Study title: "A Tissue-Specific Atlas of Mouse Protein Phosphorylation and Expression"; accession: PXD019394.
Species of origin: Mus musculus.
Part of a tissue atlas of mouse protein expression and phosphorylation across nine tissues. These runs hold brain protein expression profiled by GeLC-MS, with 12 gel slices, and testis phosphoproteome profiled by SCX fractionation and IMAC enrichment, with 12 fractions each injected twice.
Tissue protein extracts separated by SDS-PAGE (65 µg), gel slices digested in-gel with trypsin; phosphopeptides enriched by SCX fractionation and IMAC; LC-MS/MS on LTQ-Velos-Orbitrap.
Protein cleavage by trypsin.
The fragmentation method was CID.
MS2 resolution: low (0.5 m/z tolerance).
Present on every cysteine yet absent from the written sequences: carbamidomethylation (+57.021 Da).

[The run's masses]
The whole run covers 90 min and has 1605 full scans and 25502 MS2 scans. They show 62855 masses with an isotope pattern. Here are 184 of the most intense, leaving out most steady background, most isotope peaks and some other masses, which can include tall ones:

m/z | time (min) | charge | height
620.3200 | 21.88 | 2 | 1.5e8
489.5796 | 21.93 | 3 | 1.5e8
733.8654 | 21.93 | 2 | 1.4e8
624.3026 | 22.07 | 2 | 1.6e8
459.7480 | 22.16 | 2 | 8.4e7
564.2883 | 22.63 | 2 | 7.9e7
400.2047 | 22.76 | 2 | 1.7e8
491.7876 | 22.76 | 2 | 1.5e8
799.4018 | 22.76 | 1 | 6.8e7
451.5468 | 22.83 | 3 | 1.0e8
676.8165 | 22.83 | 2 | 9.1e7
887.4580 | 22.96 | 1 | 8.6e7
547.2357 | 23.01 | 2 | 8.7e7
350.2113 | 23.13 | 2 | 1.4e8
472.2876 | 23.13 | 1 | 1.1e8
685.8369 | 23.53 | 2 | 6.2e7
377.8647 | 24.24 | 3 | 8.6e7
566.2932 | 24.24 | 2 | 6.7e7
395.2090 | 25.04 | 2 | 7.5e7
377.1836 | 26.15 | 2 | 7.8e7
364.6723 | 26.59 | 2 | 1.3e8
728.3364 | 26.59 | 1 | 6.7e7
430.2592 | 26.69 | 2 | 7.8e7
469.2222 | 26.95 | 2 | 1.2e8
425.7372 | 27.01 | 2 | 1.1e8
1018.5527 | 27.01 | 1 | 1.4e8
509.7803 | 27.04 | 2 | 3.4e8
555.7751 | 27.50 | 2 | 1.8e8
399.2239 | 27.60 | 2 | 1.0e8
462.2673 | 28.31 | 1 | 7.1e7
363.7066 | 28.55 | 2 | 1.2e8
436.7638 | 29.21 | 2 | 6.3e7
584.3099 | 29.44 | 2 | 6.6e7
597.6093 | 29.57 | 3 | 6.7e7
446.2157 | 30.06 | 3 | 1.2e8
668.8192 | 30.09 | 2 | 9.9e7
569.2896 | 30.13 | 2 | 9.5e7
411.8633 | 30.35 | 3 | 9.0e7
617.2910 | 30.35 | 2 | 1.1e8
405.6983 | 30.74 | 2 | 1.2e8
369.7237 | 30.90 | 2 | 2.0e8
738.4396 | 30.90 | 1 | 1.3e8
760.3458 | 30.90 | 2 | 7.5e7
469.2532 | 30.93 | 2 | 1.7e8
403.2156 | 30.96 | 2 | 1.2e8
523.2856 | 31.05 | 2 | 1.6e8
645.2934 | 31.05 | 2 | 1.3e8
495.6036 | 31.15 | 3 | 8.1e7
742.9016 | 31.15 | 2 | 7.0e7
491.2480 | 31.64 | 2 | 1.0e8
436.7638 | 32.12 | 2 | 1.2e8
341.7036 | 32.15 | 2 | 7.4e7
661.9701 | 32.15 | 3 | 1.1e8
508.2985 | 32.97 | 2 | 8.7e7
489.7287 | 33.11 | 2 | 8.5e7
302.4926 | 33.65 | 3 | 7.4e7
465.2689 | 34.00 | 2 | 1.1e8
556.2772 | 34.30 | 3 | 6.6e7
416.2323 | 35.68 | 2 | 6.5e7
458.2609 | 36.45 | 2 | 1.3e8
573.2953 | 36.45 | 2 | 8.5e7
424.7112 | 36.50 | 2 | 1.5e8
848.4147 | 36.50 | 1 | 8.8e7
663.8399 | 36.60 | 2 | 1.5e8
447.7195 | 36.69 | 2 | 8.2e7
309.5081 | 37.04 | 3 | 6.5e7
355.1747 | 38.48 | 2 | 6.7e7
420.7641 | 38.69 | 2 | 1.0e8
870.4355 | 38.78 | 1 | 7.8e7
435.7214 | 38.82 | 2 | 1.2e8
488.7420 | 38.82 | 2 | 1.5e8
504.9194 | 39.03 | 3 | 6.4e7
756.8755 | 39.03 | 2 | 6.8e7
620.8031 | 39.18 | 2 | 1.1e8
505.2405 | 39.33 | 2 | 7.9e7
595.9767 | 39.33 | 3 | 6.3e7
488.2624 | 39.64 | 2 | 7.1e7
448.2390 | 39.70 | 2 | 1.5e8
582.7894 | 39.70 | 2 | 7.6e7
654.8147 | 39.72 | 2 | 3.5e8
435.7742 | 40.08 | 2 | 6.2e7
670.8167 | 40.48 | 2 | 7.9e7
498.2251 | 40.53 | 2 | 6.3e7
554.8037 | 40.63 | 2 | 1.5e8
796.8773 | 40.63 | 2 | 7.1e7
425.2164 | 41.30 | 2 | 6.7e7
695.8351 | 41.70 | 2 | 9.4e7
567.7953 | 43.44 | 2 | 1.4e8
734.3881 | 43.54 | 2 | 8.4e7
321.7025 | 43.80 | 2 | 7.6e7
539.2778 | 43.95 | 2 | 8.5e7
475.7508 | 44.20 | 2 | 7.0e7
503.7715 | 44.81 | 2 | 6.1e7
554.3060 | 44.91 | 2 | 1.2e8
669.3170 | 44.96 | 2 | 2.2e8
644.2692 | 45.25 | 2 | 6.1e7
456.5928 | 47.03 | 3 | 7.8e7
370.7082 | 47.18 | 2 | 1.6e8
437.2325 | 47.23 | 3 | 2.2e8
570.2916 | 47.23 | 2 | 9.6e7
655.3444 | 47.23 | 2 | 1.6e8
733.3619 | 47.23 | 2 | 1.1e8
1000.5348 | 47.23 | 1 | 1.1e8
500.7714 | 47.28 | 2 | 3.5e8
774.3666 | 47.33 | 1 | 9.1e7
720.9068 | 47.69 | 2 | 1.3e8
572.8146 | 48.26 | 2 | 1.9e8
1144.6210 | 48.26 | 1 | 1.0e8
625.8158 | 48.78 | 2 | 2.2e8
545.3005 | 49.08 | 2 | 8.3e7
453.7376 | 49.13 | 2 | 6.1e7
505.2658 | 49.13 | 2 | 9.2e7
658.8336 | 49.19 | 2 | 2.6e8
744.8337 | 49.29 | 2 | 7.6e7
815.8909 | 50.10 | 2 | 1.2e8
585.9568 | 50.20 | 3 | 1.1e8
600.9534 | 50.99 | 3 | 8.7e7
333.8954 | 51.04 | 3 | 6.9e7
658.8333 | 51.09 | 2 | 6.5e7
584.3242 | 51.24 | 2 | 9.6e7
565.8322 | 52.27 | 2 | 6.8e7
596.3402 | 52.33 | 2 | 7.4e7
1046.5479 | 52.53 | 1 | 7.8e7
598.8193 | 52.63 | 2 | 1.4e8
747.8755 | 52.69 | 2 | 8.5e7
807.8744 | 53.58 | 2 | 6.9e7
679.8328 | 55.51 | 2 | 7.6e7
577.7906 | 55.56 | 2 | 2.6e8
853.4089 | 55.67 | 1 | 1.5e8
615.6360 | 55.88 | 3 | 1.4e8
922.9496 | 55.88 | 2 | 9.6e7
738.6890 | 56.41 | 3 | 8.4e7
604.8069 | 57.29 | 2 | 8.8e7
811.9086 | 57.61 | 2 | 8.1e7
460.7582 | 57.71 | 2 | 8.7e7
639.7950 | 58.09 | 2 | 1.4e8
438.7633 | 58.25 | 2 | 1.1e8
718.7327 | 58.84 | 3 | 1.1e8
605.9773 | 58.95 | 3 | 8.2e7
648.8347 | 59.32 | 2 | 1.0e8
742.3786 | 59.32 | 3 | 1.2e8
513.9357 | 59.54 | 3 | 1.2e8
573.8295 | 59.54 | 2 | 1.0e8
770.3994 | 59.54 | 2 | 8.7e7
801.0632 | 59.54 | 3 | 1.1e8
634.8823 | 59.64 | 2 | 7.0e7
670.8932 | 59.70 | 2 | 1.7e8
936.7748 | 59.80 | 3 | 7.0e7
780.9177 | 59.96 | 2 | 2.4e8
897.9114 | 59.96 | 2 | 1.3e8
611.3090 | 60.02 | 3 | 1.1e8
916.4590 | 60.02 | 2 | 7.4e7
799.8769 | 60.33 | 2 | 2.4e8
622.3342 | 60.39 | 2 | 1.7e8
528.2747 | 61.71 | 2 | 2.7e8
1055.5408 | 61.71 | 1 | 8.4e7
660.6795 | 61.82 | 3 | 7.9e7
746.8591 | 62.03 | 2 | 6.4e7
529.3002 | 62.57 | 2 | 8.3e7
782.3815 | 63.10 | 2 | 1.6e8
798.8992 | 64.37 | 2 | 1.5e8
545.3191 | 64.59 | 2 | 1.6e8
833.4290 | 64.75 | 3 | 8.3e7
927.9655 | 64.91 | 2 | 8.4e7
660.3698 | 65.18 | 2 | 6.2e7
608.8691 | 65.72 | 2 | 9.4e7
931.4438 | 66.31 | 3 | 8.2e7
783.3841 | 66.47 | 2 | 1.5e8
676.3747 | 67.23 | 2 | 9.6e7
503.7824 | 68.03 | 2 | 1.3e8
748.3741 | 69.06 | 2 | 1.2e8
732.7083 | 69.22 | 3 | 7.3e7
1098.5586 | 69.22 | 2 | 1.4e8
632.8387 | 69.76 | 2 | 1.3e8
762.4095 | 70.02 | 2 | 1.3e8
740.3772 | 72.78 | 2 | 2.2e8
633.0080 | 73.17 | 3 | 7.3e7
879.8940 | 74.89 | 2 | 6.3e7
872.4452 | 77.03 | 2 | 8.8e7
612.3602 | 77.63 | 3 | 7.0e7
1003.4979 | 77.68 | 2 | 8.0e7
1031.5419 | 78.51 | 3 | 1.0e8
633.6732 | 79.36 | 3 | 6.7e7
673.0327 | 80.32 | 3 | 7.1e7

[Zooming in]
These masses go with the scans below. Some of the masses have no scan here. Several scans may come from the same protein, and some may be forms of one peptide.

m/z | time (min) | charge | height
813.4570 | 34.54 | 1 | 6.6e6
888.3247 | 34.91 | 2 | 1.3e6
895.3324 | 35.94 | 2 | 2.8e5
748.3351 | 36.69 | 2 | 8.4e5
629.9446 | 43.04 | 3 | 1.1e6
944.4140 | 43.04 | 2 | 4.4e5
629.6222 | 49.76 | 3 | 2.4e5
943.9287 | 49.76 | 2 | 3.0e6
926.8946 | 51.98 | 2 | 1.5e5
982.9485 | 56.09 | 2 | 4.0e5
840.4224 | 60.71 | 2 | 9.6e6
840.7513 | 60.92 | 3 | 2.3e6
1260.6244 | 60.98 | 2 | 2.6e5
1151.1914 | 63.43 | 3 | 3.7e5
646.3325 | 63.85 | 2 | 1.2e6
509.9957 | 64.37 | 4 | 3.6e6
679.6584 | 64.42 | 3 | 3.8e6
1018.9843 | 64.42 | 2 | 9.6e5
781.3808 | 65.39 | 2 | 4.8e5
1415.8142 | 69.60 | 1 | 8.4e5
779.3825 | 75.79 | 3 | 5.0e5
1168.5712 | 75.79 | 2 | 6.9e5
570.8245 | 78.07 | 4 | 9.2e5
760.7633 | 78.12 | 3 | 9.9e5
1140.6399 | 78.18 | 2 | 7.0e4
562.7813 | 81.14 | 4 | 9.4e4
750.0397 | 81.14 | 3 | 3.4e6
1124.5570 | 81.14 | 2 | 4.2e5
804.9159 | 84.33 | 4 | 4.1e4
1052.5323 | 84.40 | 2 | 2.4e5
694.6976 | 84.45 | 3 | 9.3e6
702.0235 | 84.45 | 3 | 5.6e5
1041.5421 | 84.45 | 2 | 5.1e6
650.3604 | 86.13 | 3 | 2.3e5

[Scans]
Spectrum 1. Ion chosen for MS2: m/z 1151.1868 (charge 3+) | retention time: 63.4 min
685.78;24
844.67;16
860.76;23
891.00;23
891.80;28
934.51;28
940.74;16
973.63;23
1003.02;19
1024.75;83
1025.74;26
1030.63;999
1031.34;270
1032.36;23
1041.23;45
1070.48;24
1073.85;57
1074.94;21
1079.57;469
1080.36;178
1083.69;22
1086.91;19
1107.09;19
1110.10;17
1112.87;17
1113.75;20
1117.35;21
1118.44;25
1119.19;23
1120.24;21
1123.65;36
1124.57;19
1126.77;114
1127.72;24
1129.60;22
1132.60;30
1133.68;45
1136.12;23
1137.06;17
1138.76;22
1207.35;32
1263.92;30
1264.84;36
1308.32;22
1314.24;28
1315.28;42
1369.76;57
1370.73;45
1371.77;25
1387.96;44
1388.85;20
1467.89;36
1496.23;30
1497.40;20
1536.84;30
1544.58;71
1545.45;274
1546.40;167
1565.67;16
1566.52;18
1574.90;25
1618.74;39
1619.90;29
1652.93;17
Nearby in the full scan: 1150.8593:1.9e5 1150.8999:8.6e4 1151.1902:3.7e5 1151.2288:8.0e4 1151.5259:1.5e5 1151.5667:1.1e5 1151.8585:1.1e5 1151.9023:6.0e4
Peak assignments: 973.63 is y9 | 1369.76 is y13 | 891.00 is y17++ | 1545.45 is y28++ | 1030.63 is y28+++ | 1618.74 is y29++ +F | 1079.57 is y29+++ | 1126.77 is b10 | 1118.44 is b20++ | 1574.90 is b28++ | 1024.75 is y28-H2O+++ | 1127.72 is b10 isotope | 1370.73 is y13 isotope
Shortlist:
1) ITFPGCFTN(+0.98)SCCSHPLSNPGELEENNAIGVK isolated at M+1 60%
2) ITFPGCFTNSCCSHPLSN(+0.98)PGELEENNAIGVK isolated at M+1 25%

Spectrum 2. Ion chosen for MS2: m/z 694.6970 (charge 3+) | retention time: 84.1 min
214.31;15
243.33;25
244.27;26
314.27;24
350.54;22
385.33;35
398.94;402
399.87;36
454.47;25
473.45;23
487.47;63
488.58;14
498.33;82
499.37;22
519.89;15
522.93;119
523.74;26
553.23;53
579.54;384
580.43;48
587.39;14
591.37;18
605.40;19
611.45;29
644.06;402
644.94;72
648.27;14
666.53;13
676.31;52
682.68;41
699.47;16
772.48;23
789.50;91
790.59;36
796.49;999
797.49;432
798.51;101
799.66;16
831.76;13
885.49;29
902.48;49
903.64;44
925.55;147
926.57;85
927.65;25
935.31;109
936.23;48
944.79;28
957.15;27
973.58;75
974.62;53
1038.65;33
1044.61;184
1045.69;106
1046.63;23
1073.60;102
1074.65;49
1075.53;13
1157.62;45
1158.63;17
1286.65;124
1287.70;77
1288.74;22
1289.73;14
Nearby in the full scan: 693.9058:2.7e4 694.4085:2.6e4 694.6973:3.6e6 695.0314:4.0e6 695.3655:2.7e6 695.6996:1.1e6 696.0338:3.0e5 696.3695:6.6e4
Peak assignments: 244.27 is y2 +PK | 473.45 is y4 +TQ | 699.47 is y6 +PE | 796.49 is y7 +P | 398.94 is y7++ | 925.55 is y8 +E | 1038.65 is y9 +L | 935.31 is y17++ | 676.31 is b6 | 789.50 is b7 +I | 902.48 is b8 +L | 973.58 is b9 +A | 487.47 is b9++ | 1044.61 is b10 +A | 522.93 is b10++ | 1157.62 is b11 +L | 579.54 is b11++ | 1286.65 is b12 +E | 644.06 is b12++ | 772.48 is b7-NH3 | 885.49 is b8-NH3 | 790.59 is b7 isotope | 797.49 is y7 isotope | 926.57 is y8 isotope | 974.62 is b9 isotope | 1045.69 is b10 isotope | 1158.63 is b11 isotope | 1287.70 is b12 isotope
Shortlist:
1) NVFDEAILAALEPPETQPK 99%

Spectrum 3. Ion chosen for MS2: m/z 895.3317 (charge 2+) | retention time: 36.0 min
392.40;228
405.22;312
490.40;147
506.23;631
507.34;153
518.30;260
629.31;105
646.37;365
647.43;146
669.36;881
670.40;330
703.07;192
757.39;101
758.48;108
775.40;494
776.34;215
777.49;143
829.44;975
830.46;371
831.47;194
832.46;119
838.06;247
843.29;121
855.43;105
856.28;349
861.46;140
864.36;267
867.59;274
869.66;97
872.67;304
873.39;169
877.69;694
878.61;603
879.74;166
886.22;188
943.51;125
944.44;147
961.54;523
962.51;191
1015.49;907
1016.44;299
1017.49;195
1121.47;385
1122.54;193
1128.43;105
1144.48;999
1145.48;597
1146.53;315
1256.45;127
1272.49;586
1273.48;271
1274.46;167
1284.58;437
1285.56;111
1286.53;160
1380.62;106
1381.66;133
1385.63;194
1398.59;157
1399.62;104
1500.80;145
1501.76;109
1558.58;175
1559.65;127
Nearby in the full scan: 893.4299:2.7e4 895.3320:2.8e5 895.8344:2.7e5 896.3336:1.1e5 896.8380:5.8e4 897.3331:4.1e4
Peak assignments: no ion series assigned
Shortlist: unassigned

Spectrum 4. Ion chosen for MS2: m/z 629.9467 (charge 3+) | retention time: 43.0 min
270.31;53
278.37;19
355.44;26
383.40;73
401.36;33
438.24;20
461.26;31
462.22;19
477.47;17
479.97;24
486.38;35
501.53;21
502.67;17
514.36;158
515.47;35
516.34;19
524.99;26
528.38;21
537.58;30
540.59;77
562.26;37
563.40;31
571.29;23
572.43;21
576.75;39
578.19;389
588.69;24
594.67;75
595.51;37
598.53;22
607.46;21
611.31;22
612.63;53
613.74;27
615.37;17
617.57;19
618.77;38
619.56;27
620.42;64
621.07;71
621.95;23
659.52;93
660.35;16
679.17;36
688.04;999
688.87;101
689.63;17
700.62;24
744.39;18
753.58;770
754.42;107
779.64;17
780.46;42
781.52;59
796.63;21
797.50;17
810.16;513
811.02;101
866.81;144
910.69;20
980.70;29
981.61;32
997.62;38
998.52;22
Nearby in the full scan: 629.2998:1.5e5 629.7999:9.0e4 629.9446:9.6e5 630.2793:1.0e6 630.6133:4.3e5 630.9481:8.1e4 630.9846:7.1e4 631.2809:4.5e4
Peak assignments: 479.97 is y8++ | 659.52 is y11++ +EDD | 688.04 is y12++ +G | 753.58 is y13++ +M | 810.16 is y14++ +I | 866.81 is y15++ +I | 578.19 is y15+++ | 270.31 is b3 +GVI | 383.40 is b4 +I | 514.36 is b5 +M | 571.29 is b6 +G | 700.62 is b7 +E | 515.47 is b5 isotope
Shortlist:
1) GVIIMGEDDDSHPSEMR 99%

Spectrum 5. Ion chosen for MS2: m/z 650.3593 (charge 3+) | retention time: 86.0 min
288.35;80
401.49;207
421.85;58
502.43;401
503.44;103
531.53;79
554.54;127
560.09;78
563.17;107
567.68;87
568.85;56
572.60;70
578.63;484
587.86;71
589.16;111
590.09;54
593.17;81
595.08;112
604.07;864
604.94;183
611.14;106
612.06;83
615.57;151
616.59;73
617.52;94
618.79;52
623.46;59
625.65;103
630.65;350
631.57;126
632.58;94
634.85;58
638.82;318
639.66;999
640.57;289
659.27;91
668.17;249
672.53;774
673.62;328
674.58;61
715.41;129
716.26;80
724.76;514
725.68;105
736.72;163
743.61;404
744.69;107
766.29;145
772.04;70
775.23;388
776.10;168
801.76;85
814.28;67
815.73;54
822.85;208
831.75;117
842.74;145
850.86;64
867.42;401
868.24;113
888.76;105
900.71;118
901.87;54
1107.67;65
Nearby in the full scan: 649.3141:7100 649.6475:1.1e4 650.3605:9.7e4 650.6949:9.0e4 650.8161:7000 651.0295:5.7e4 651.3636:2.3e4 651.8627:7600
Peak assignments: 288.35 is y2 +LR | 401.49 is y3 +L | 502.43 is y4 +T | 615.57 is y5 +L | 672.53 is y6 +G | 743.61 is y7 +A | 842.74 is y8 +V | 421.85 is y8++ | 867.42 is y16++ | 578.63 is y16+++ | 1107.67 is b10 | 554.54 is b10++ | 604.07 is b11++ +V | 639.66 is b12++ +A | 668.17 is b13++ +G | 724.76 is b14++ +L | 775.23 is b15++ +T | 831.75 is b16++ +L | 617.52 is b6-H2O | 595.08 is b11-H2O++ | 630.65 is b12-H2O++ | 503.44 is y4 isotope | 616.59 is y5 isotope | 673.62 is y6 isotope | 744.69 is y7 isotope
Shortlist:
1) DTPALHMPPFVAGLTLLR 99%

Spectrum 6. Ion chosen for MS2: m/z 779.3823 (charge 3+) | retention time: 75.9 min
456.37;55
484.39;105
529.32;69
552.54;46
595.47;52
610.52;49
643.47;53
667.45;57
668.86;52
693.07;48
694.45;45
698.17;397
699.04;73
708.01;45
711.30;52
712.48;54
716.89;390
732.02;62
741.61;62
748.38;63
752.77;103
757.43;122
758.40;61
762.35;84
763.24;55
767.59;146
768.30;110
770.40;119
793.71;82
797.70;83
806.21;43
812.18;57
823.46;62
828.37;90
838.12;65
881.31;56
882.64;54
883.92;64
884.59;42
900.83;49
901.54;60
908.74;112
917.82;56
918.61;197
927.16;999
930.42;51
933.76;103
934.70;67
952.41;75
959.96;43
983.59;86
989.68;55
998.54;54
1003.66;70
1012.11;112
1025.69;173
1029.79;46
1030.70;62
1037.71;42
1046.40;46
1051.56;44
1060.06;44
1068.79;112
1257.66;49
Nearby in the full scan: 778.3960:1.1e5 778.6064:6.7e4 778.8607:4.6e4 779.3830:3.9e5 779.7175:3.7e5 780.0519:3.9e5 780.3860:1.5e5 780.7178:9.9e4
Peak assignments: 667.45 is y5 | 643.47 is y10++ | 693.07 is y11++ +V | 757.43 is y12++ +E | 927.16 is y15++ +PLE | 983.59 is y16++ +I | 1012.11 is y17++ +G | 1068.79 is y18++ +L | 484.39 is b5 | 694.45 is b7 +PL | 823.46 is b8 +E | 952.41 is b9 +E | 1051.56 is b10 +V | 762.35 is b14++
Shortlist:
1) AELGIPLEEVDLNEM(+15.99)DYLTR 99%

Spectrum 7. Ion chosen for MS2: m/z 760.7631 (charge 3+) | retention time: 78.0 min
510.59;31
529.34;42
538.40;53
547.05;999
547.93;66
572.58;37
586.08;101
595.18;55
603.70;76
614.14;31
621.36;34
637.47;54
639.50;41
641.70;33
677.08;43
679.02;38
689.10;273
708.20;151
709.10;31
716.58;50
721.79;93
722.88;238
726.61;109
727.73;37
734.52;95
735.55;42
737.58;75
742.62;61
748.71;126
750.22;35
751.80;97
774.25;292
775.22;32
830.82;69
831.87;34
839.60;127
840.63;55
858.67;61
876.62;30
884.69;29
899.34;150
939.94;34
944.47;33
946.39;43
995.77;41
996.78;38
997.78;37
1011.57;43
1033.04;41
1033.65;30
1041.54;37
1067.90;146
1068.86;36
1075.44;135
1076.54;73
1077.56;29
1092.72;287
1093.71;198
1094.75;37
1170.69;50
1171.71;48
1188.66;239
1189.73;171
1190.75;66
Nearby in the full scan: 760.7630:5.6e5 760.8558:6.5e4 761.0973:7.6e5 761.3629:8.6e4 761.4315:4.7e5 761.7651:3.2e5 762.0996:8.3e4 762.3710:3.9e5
Peak assignments: 639.50 is y5 | 726.61 is y6 +S | 839.60 is y7 +I | 995.77 is y9 +GV | 1092.72 is y10 +P | 547.05 is y10++ | 677.08 is y12++ +FI | 774.25 is y14++ +PP | 899.34 is y16++ +HI | 689.10 is y19+++ +PAV | 722.88 is y20+++ +T | 734.52 is b7 | 1075.44 is b10 +PPF | 1188.66 is b11 +I | 721.79 is b14++ +PGV | 1067.90 is b20++ | 586.08 is b11-H2O++ | 727.73 is y6 isotope | 735.55 is b7 isotope | 840.63 is y7 isotope | 1076.54 is b10 isotope | 1093.71 is y10 isotope | 1189.73 is b11 isotope
Shortlist:
1) DTPAVHIPPFIPGVISEHLIK 99%

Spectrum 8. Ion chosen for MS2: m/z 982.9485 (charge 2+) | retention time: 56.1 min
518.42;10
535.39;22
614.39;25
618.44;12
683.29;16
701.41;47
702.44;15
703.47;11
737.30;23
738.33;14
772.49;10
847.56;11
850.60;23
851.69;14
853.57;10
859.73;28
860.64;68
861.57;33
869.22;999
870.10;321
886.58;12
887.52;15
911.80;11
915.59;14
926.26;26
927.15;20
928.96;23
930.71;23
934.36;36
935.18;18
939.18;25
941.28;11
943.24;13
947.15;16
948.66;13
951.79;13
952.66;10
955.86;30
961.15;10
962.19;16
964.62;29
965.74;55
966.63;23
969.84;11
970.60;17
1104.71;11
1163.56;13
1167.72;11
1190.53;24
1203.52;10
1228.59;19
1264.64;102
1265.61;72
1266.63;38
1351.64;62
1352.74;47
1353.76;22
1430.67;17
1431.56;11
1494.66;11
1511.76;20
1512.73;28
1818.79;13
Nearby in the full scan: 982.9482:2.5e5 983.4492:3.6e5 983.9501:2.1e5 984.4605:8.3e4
Peak assignments: 535.39 is y4 | 737.30 is y6 +SD | 850.60 is y7 +L | 965.74 is y8 +D | 1264.64 is y11 +PSD | 1351.64 is y12 +S | 1511.76 is y13 +C | 869.22 is y15++ +PQ | 614.39 is b5 | 701.41 is b6 +S | 702.44 is b6 isotope | 851.69 is y7 isotope | 966.63 is y8 isotope | 1265.61 is y11 isotope | 1352.74 is y12 isotope
Shortlist:
1) LDPQCSPSDDLSDQFIK 99%

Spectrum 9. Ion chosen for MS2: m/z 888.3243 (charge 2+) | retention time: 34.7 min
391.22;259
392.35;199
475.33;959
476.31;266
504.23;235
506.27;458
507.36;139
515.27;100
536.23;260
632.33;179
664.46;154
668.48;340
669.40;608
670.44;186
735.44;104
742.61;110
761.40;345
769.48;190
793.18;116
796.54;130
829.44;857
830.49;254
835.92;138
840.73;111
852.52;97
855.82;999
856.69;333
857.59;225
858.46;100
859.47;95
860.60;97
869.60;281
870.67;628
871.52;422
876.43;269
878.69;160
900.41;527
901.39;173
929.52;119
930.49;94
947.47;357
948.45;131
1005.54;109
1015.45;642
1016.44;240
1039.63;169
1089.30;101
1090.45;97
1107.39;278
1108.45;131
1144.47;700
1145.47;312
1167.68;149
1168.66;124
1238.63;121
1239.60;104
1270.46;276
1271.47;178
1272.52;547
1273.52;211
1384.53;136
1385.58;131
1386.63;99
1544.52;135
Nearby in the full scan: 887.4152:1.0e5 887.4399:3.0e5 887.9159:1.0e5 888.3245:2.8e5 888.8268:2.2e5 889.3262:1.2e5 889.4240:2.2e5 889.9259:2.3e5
Peak assignments: 506.27 is y4 | 669.40 is y5 +Y | 829.44 is y6 +C | 900.41 is y7 +A | 1015.45 is y8 +D | 1144.47 is y9 +E | 1272.52 is y10 +Q | 391.22 is b3 +DCD | 504.23 is b4 +L | 632.33 is b5 +Q | 761.40 is b6 +E | 876.43 is b7 +D | 947.47 is b8 +A | 1107.39 is b9 +C | 1270.46 is b10 +Y | 1384.53 is b11 +N | 1544.52 is b12 +C | 929.52 is b8-H2O | 1089.30 is b9-H2O | 507.36 is y4 isotope | 670.44 is y5 isotope | 830.49 is y6 isotope | 901.39 is y7 isotope | 948.45 is b8 isotope | 1016.44 is y8 isotope | 1108.45 is b9 isotope | 1145.47 is y9 isotope | 1271.47 is b10 isotope | 1273.52 is y10 isotope
Shortlist:
1) DCDLQEDACYNCGR 99%

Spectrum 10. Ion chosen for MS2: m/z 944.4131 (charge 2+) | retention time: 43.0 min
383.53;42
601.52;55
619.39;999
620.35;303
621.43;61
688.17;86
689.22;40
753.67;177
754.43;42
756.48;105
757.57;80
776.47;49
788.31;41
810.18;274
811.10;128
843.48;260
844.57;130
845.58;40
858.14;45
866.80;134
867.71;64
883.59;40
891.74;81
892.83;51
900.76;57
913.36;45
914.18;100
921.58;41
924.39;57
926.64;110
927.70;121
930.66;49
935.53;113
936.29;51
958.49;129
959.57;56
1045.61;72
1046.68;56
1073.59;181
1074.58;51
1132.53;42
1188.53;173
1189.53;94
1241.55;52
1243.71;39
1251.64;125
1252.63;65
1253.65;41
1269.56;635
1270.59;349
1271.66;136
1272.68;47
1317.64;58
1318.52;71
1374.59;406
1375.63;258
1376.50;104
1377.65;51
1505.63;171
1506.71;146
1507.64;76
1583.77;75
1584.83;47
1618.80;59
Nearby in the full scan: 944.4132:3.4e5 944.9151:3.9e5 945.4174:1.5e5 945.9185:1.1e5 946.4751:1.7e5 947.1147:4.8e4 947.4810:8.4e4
The same neutral mass as scan 4, at another charge and at about the same time. Recurring here: scan 4's y12++, y13++, y14++ and y15++.
Peak assignments: 619.39 is y5 | 756.48 is y6 +H | 843.48 is y7 +S | 958.49 is y8 +D | 1073.59 is y9 +D | 1188.53 is y10 +D | 1317.64 is y11 +E | 1374.59 is y12 +G | 688.17 is y12++ | 1505.63 is y13 +M | 753.67 is y13++ | 1618.80 is y14 +I | 810.18 is y14++ | 866.80 is y15++ +I | 1045.61 is b10 | 1132.53 is b11 +S | 1269.56 is b12 +H | 1251.64 is b12-H2O | 1241.55 is a12 | 935.53 is precursor-H2O++ | 620.35 is y5 isotope | 844.57 is y7 isotope | 959.57 is y8 isotope | 1046.68 is b10 isotope | 1074.58 is y9 isotope | 1189.53 is y10 isotope | 1270.59 is b12 isotope | 1375.63 is y12 isotope | 1506.71 is y13 isotope
Shortlist:
1) GVIIMGEDDDSHPSEMR 99%

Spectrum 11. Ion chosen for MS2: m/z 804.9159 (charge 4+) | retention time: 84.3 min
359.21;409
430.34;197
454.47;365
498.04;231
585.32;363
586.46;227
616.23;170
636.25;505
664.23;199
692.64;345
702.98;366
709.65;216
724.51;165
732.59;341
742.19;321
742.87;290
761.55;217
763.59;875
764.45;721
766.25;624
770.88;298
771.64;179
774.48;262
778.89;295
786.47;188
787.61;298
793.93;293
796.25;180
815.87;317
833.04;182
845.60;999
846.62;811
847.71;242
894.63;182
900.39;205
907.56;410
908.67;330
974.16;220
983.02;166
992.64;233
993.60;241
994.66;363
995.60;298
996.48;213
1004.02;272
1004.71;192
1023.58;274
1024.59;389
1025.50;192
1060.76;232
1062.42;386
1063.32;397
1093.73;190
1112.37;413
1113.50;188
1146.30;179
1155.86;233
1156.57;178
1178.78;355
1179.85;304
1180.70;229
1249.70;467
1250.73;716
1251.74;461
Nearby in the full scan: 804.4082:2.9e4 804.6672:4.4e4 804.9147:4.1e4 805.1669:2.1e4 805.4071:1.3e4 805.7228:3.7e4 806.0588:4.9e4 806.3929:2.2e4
Peak assignments: 907.56 is y8 | 454.47 is y8++ | 994.66 is y9 +S | 498.04 is y9++ | 1093.73 is y10 +V | 793.93 is y14++ | 900.39 is y16++ +LV | 709.65 is b12++ | 766.25 is b13++ +L | 815.87 is b14++ +V | 1062.42 is b18++ | 1146.30 is b20-H2O++ | 636.25 is y5 or b11++
Shortlist:
1) LRPLSYPQTDVFLVCFSVVSPSSFENVK isolated at M+1 35%
2) LRPLSYPQ(+0.98)TDVFLVCFSVVSPSSFENVK 30%
3) LR(+0.98)PLSYPQTDVFLVCFSVVSPSSFENVK 10%

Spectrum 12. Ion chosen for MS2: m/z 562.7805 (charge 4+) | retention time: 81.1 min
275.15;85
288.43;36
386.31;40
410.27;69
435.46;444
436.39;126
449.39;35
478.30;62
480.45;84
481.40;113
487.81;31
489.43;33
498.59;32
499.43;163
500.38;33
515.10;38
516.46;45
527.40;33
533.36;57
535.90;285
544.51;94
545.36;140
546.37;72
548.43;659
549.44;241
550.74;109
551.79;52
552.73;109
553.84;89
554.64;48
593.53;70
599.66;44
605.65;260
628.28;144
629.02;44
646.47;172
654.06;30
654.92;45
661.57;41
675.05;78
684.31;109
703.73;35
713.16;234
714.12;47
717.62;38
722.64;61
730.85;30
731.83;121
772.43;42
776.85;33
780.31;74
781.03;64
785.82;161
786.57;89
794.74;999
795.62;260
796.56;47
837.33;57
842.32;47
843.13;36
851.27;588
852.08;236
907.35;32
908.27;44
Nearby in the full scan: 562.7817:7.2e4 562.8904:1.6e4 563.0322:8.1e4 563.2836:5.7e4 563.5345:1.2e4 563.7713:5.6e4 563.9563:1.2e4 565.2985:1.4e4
Peak assignments: 435.46 is y3 +FLR | 548.43 is y4 +L | 661.57 is y5 +I | 717.62 is y11++ | 605.65 is b11++ | 713.16 is b13++ +VD | 794.74 is b14++ +Y | 851.27 is b15++ +I | 646.47 is b12-H2O++ | 436.39 is y3 isotope | 549.44 is y4 isotope
Shortlist:
1) AQSDGIWGEHEVDYILFLR 90%

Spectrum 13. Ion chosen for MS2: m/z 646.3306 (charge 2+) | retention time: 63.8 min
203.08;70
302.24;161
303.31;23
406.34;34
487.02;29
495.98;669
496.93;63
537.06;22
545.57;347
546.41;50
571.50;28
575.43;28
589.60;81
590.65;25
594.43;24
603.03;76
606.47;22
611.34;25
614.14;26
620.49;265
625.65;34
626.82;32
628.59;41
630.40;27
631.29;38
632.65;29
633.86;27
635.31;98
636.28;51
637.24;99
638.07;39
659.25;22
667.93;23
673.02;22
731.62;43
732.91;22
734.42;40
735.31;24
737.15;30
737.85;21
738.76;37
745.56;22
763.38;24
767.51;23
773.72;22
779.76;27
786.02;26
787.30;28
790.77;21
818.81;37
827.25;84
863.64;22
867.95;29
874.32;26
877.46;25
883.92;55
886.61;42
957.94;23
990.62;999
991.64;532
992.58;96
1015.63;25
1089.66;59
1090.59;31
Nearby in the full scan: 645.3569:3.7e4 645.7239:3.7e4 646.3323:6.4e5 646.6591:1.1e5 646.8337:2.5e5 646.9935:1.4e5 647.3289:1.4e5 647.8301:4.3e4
Peak assignments: 406.34 is y3 +QMK | 990.62 is y8 | 495.98 is y8++ | 1089.66 is y9 +V | 545.57 is y9++ | 203.08 is b2 +MA | 302.24 is b3 +V | 886.61 is b8 | 637.24 is precursor-H2O++ | 991.64 is y8 isotope | 1090.59 is y9 isotope
Shortlist:
1) MAVPTCLLQMK 35%

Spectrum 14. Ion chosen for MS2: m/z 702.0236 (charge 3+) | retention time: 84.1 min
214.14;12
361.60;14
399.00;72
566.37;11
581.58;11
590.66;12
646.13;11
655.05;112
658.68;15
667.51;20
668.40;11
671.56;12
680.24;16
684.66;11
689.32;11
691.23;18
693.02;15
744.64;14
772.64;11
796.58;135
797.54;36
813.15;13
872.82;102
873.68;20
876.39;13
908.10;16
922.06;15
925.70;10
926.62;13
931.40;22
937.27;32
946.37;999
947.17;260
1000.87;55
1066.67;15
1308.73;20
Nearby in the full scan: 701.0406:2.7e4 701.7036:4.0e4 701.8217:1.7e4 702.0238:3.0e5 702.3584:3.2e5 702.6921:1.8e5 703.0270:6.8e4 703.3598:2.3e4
Peak assignments: 796.58 is y7 | 399.00 is y7++ | 872.82 is y16++ | 946.37 is y17++ +F | 1066.67 is b10 | 1308.73 is b12 +LE | 655.05 is b12++ | 931.40 is b17++ | 937.27 is y17-H2O++ | 797.54 is y7 isotope
Shortlist:
1) NVFDEAILAALEPPETQPK, carrying a sodium ion in place of a proton (+21.982 Da) at an undetermined site 40%

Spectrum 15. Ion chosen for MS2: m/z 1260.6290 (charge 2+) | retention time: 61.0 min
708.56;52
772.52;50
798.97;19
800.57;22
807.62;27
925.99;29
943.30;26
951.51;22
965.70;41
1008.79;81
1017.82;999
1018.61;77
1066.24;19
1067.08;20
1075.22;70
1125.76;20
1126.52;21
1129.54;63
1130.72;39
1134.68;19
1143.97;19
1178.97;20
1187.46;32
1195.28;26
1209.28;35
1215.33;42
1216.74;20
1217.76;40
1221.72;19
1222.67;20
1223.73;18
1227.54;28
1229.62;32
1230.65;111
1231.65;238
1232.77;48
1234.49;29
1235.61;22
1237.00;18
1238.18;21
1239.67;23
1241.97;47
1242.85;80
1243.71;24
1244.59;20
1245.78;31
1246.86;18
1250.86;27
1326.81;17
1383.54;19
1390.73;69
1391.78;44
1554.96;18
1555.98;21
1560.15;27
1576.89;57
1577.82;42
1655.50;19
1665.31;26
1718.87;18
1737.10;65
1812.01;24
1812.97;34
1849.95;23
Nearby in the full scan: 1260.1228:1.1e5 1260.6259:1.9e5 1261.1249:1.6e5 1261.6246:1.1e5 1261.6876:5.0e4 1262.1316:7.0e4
Peak assignments: 708.56 is y6 | 807.62 is y7 +V | 965.70 is y9 +SA | 1390.73 is y13 | 1576.89 is y15 +GE | 1737.10 is y16 +C | 1849.95 is y17 +L | 1017.82 is y19++ +PS | 1075.22 is y20++ +D | 1129.54 is b10 | 1812.01 is b17 | 1245.78 is y12-NH3 | 1008.79 is y19-H2O++ | 1239.67 is b11-H2O | 1130.72 is b10 isotope | 1246.86 is y12-NH3 isotope | 1391.78 is y13 isotope | 1577.82 is y15 isotope
Shortlist:
1) IQEDPSLCGEKPSISAVTMELSK isolated at M+1 99%

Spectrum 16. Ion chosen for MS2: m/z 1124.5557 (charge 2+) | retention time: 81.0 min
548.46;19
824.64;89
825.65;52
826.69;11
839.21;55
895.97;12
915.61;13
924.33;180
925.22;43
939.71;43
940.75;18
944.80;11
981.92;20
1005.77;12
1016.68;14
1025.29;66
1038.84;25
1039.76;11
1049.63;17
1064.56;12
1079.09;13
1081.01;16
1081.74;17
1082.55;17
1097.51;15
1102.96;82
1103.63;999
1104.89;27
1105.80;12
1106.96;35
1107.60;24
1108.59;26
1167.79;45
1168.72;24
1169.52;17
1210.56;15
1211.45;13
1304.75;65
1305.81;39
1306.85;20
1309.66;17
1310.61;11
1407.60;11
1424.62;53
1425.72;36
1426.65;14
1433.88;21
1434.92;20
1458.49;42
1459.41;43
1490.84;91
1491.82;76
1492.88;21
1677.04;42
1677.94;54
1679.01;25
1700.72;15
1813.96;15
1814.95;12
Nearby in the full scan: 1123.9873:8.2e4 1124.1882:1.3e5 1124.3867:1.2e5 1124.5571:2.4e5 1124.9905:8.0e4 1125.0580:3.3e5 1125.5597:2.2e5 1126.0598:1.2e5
Peak assignments: 824.64 is y6 | 939.71 is y7 +D | 1038.84 is y8 +V | 1167.79 is y9 +E | 1304.75 is y10 +H | 1433.88 is y11 +E | 1490.84 is y12 +G | 1677.04 is y13 +W | 839.21 is y13++ | 924.33 is y15++ +GI | 981.92 is y16++ +D | 1025.29 is y17++ +S | 1424.62 is b13 | 825.65 is y6 isotope | 940.75 is y7 isotope | 1039.76 is y8 isotope | 1168.72 is y9 isotope | 1305.81 is y10 isotope | 1425.72 is b13 isotope | 1434.92 is y11 isotope | 1491.82 is y12 isotope | 1677.94 is y13 isotope
Shortlist:
1) AQSDGIWGEHEVDYILFLR 99%

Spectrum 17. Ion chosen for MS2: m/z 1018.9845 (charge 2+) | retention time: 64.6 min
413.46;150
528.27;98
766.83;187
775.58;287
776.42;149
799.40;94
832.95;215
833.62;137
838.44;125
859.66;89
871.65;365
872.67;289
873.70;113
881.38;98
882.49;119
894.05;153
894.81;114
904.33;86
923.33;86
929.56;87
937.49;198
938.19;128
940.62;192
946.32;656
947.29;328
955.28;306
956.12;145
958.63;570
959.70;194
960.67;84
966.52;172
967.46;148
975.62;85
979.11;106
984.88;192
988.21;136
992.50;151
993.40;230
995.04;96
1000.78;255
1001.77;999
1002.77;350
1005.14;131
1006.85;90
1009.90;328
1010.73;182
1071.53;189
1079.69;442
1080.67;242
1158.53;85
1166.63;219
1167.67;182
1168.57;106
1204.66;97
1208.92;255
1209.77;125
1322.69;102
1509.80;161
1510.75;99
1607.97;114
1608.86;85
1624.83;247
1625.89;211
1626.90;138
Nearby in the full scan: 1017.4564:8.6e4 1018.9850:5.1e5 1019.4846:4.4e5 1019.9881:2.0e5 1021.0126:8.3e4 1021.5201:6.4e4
Peak assignments: 413.46 is y3 +HEK | 528.27 is y4 +D | 871.65 is y7 +PFV | 958.63 is y8 +S | 1071.53 is y9 +L | 1208.92 is y10 +H | 1322.69 is y11 +N | 775.58 is y13++ +NL | 966.52 is b7 | 1079.69 is b8 +L | 1166.63 is b9 +S | 1509.80 is b12 +PFV | 1624.83 is b13 +D | 946.32 is b15++ +HE | 940.62 is y8-H2O | 1607.97 is b13-NH3 | 1009.90 is precursor-H2O++ | 959.70 is y8 isotope | 1080.67 is b8 isotope | 1167.67 is b9 isotope | 1209.77 is y10 isotope | 1510.75 is b12 isotope | 1608.86 is b13-NH3 isotope | 1625.89 is b13 isotope
Shortlist:
1) WWDNLNHLSPFVDHEK 99%

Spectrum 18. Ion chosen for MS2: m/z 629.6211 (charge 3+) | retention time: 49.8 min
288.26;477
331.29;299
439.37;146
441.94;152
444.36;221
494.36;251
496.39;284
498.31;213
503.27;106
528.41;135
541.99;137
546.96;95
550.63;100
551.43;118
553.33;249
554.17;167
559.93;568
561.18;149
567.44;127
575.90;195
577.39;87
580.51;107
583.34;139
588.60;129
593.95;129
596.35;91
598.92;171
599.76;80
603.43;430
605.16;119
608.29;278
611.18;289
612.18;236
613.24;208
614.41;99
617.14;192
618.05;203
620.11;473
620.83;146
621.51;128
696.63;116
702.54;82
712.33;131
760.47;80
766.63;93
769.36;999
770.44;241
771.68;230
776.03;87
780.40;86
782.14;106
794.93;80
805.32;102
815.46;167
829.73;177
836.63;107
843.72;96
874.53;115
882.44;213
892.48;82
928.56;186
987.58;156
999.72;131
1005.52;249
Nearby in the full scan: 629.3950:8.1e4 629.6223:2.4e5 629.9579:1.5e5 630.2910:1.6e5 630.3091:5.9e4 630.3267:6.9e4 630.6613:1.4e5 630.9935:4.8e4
Peak assignments: 439.37 is y3 +EYK | 496.39 is y4 +G | 583.34 is y5 +S | 712.33 is y6 +E | 769.36 is y7 +G | 882.44 is y8 +L | 498.31 is y9++ +I | 541.99 is y10++ +S | 605.16 is b6 | 805.32 is b8 +EA | 892.48 is b9 +S | 1005.52 is b10 +I | 503.27 is b10++ | 559.93 is b11++ +L | 588.60 is b12++ +G | 696.63 is b14++ +ES | 577.39 is y11++ or a6 | 770.44 is y7 isotope
Shortlist:
1) DTETGTEASILGESGEYK 99%

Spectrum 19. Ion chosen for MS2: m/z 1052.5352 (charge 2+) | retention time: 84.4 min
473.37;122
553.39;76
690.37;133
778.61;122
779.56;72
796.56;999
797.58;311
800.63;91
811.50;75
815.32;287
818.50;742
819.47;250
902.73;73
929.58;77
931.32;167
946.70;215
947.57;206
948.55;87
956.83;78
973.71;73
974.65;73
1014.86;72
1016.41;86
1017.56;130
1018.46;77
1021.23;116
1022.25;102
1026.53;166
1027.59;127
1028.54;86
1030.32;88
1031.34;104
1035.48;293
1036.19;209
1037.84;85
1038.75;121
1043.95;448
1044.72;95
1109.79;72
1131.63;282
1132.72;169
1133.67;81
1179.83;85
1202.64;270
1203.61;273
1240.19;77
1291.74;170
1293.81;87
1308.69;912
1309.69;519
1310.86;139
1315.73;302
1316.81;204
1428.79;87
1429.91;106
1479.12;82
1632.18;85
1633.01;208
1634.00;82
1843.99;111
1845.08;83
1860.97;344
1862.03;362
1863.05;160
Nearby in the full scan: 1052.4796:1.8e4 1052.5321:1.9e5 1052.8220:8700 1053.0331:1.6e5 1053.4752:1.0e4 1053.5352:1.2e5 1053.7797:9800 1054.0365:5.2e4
Compared with scan 2, the neutral mass is about 21.99 Da heavier. Recurring here: scan 2's b9, y4 and y7. Moved by the same mass: scan 2's b12 to 1308.69.
Peak assignments: 473.37 is y4 | 796.56 is y7 +PPE | 1131.63 is y10 +ALE(+21.98) | 1202.64 is y11 +A | 1315.73 is y12 +L | 1428.79 is y13 +I | 815.32 is y15++ +EA | 973.71 is b9 | 1308.69 is b12 +ALE(+21.98) | 1860.97 is b17 | 929.58 is y8-H2O | 1026.53 is b10-H2O | 1291.74 is b12-NH3 | 1843.99 is b17-NH3 | 1043.95 is precursor-H2O++ | 797.58 is y7 isotope | 1132.72 is y10 isotope | 1309.69 is b12 isotope | 1316.81 is y12 isotope | 1845.08 is b17-NH3 isotope | 1862.03 is b17 isotope
Shortlist:
1) NVFDEAILAALEPPETQPK with a sodium ion in place of a proton (+21.982 Da); the site is not settled 90%

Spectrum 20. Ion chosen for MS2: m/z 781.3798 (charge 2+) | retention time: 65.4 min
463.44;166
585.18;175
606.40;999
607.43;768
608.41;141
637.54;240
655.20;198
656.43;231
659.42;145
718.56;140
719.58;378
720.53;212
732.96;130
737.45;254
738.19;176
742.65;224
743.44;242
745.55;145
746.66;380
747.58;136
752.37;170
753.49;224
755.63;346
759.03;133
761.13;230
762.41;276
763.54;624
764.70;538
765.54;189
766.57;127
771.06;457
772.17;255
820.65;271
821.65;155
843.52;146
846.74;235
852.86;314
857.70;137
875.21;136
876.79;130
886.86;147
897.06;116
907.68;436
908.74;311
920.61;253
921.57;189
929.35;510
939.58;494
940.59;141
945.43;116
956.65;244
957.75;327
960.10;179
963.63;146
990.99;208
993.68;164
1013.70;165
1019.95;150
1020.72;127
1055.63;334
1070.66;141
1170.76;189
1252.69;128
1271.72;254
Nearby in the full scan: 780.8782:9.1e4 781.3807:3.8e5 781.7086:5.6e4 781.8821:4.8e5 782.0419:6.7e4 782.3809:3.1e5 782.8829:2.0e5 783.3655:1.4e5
Peak assignments: 606.40 is y6 | 719.58 is y7 +L | 820.65 is y8 +T | 907.68 is y9 +S | 843.52 is b8 | 956.65 is b9 +L | 720.53 is y7 isotope | 821.65 is y8 isotope | 908.74 is y9 isotope
Shortlist:
1) GSFTDFSTLPSGAFK 90%

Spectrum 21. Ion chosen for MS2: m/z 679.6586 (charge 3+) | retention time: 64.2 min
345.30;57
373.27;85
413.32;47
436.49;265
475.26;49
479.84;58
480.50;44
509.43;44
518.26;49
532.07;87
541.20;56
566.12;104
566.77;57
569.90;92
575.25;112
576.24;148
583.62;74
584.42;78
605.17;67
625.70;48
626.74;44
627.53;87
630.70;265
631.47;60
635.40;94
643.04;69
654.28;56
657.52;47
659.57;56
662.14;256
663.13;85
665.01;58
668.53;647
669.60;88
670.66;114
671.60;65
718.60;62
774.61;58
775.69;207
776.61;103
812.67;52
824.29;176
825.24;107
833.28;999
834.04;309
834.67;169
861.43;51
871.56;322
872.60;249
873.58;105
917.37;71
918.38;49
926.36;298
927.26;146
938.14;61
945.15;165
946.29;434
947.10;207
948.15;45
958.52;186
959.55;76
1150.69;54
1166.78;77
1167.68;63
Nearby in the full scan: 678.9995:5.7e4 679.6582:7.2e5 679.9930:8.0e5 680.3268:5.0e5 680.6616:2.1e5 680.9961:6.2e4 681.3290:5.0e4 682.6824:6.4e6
The same neutral mass as scan 17, in a different charge state and at about the same time. The peaks in common include that scan's b15++, y3, y7, y8 and y13++.
Peak assignments: 413.32 is y3 +HEK | 627.53 is y5 +VD | 871.56 is y7 +PF | 436.49 is y7++ | 958.52 is y8 +S | 479.84 is y8++ | 662.14 is y11++ +NHL | 718.60 is y12++ +L | 775.69 is y13++ +N | 833.28 is y14++ +D | 926.36 is y15++ +W | 373.27 is b2 +WW | 946.29 is b15++ | 345.30 is a2 | 575.25 is b9-NH3++ or b9-H2O++ | 959.55 is y8 isotope
Shortlist:
1) WWDNLNHLSPFVDHEK 99%

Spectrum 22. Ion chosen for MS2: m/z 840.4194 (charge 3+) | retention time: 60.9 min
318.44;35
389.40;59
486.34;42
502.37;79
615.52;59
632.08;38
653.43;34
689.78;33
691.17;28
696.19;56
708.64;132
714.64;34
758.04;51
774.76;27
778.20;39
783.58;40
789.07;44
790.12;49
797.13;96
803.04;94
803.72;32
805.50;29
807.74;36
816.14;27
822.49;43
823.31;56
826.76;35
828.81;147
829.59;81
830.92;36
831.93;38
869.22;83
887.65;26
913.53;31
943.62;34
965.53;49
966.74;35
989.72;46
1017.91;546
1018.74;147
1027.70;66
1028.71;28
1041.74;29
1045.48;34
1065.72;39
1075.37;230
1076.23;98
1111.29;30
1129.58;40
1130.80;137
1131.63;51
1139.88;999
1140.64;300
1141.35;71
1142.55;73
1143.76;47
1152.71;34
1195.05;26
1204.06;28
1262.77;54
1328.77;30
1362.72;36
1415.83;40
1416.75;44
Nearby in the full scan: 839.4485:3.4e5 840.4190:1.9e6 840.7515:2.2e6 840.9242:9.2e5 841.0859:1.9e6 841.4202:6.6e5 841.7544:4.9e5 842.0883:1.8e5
Peak assignments: 708.64 is y6 | 965.53 is y9 +SAV | 1262.77 is y12 +PSI | 632.08 is y12++ | 696.19 is y13++ +K | 789.07 is y15++ +GE | 869.22 is y16++ +C | 1017.91 is y19++ +PSL | 1075.37 is y20++ +D | 1139.88 is y21++ +E | 803.04 is y22+++ +Q | 486.34 is b4 | 783.58 is b7 +PSL | 943.62 is b8 +C | 1129.58 is b10 +GE | 778.20 is b14++ | 1130.80 is y21-H2O++ | 653.43 is b6-NH3 | 797.13 is y22-H2O+++ or y22-NH3+++
Shortlist:
1) IQEDPSLCGEKPSISAVTMELSK 99%

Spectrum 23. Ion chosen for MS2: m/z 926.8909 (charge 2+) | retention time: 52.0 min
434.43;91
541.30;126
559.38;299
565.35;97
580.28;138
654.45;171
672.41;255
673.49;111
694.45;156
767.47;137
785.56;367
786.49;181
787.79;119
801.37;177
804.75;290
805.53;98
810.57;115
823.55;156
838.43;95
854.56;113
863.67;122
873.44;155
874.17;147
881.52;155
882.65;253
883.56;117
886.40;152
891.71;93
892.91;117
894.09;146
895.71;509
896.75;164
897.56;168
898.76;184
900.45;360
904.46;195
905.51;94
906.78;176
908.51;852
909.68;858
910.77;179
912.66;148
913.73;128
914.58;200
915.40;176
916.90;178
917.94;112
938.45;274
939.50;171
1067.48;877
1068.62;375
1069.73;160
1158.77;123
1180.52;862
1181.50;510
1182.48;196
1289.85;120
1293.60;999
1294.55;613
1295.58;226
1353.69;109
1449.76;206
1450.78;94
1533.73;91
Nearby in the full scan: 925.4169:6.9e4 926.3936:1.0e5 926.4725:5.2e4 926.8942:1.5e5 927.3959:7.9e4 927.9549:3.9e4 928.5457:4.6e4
Peak assignments: 434.43 is y4 | 565.35 is y5 +M | 694.45 is y6 +E | 823.55 is y7 +E | 938.45 is y8 +D | 1067.48 is y9 +E | 1180.52 is y10 +L | 1293.60 is y11 +I | 1449.76 is y13 +GV | 804.75 is y15++ +SA | 559.38 is b6 | 672.41 is b7 +I | 785.56 is b8 +L | 914.58 is b9 +E | 1533.73 is b14 | 541.30 is b6-H2O | 654.45 is b7-H2O | 767.47 is b8-H2O | 673.49 is b7 isotope | 786.49 is b8 isotope | 939.50 is y8 isotope | 1068.62 is y9 isotope | 1181.50 is y10 isotope | 1294.55 is y11 isotope | 1450.78 is y13 isotope
Shortlist:
1) DESAGVILEDEEMDGDK isolated at M+1 99%

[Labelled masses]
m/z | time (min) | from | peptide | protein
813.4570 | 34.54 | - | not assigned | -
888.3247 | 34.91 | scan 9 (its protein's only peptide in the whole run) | DCDLQEDACYNCGR | Cnbp (or a close relative) (rests on one peptide)
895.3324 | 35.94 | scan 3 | not assigned | -
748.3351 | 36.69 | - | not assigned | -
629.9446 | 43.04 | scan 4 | GVIIMGEDDDSHPSEMR | Pithd1
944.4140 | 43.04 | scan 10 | GVIIMGEDDDSHPSEMR | Pithd1
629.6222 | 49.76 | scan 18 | DTETGTEASILGESGEYK | Ptrh2
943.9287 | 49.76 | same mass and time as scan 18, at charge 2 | DTETGTEASILGESGEYK | Ptrh2
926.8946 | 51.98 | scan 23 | DESAGVILEDEEMDGDK isolated at M+1 | Ppp1r17
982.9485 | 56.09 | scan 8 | LDPQCSPSDDLSDQFIK | Ppp1r17
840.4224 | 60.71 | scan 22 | IQEDPSLCGEKPSISAVTMELSK | Commd9
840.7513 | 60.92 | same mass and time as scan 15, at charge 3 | IQEDPSLCGEKPSISAVTMELSK isolated at M+1 | Commd9
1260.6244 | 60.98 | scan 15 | IQEDPSLCGEKPSISAVTMELSK isolated at M+1 | Commd9
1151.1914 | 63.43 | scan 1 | ITFPGCFTN(+0.98)SCCSHPLSNPGELEENNAIGVK isolated at M+1 (uncertain) | Idi1
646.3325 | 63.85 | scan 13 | MAVPTCLLQMK (only a guess) | Commd9, if the peptide is right
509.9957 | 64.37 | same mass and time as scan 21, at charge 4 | WWDNLNHLSPFVDHEK | Idi1
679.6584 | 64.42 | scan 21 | WWDNLNHLSPFVDHEK | Idi1
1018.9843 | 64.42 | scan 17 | WWDNLNHLSPFVDHEK | Idi1
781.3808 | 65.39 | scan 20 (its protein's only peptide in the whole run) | GSFTDFSTLPSGAFK | Lhfpl3 (rests on one peptide)
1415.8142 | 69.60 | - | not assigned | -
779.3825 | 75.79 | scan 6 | AELGIPLEEVDLNEM(+15.99)DYLTR | Idi1
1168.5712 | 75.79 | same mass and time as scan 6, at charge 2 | AELGIPLEEVDLNEM(+15.99)DYLTR | Idi1
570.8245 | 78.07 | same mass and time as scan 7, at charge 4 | DTPAVHIPPFIPGVISEHLIK | Ppp1r17
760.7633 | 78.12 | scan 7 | DTPAVHIPPFIPGVISEHLIK | Ppp1r17
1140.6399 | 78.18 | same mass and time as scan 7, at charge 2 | DTPAVHIPPFIPGVISEHLIK | Ppp1r17
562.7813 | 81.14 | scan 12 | AQSDGIWGEHEVDYILFLR | Idi1
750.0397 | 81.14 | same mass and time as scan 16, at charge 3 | AQSDGIWGEHEVDYILFLR | Idi1
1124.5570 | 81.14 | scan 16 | AQSDGIWGEHEVDYILFLR | Idi1
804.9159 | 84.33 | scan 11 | LRPLSYPQTDVFLVCFSVVSPSSFENVK isolated at M+1 (only a guess) | Cdc42, if the peptide is right
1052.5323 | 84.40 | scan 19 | NVFDEAILAALEPPETQPK plus a sodium ion in place of a proton (+21.982 Da), site not determined | a variant or close relative of Cdc42
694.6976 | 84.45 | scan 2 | NVFDEAILAALEPPETQPK | a variant or close relative of Cdc42
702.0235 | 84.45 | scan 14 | NVFDEAILAALEPPETQPK with a sodium ion in place of a proton (+21.982 Da) (unlocalised) (only a guess) | a variant or close relative of Cdc42, if the peptide is right
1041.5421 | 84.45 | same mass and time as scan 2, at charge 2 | NVFDEAILAALEPPETQPK | a variant or close relative of Cdc42
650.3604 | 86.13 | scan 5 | DTPALHMPPFVAGLTLLR | Ppp1r17

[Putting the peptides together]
- Scans 1, 6, 12, 16, 17 and 21: 4 peptides of Isopentenyl-diphosphate Delta-isomerase 1 (Idi1, P58044). These scans cover residues 75-105, 114-133, 138-156 and 208-223 of its 227 residues.
- Scans 5, 7, 8 and 23: 4 peptides of Protein phosphatase 1 regulatory subunit 17 (Ppp1r17, Q9Z2E4). These scans cover residues 24-40, 71-91 and 122-156 of its 159 residues.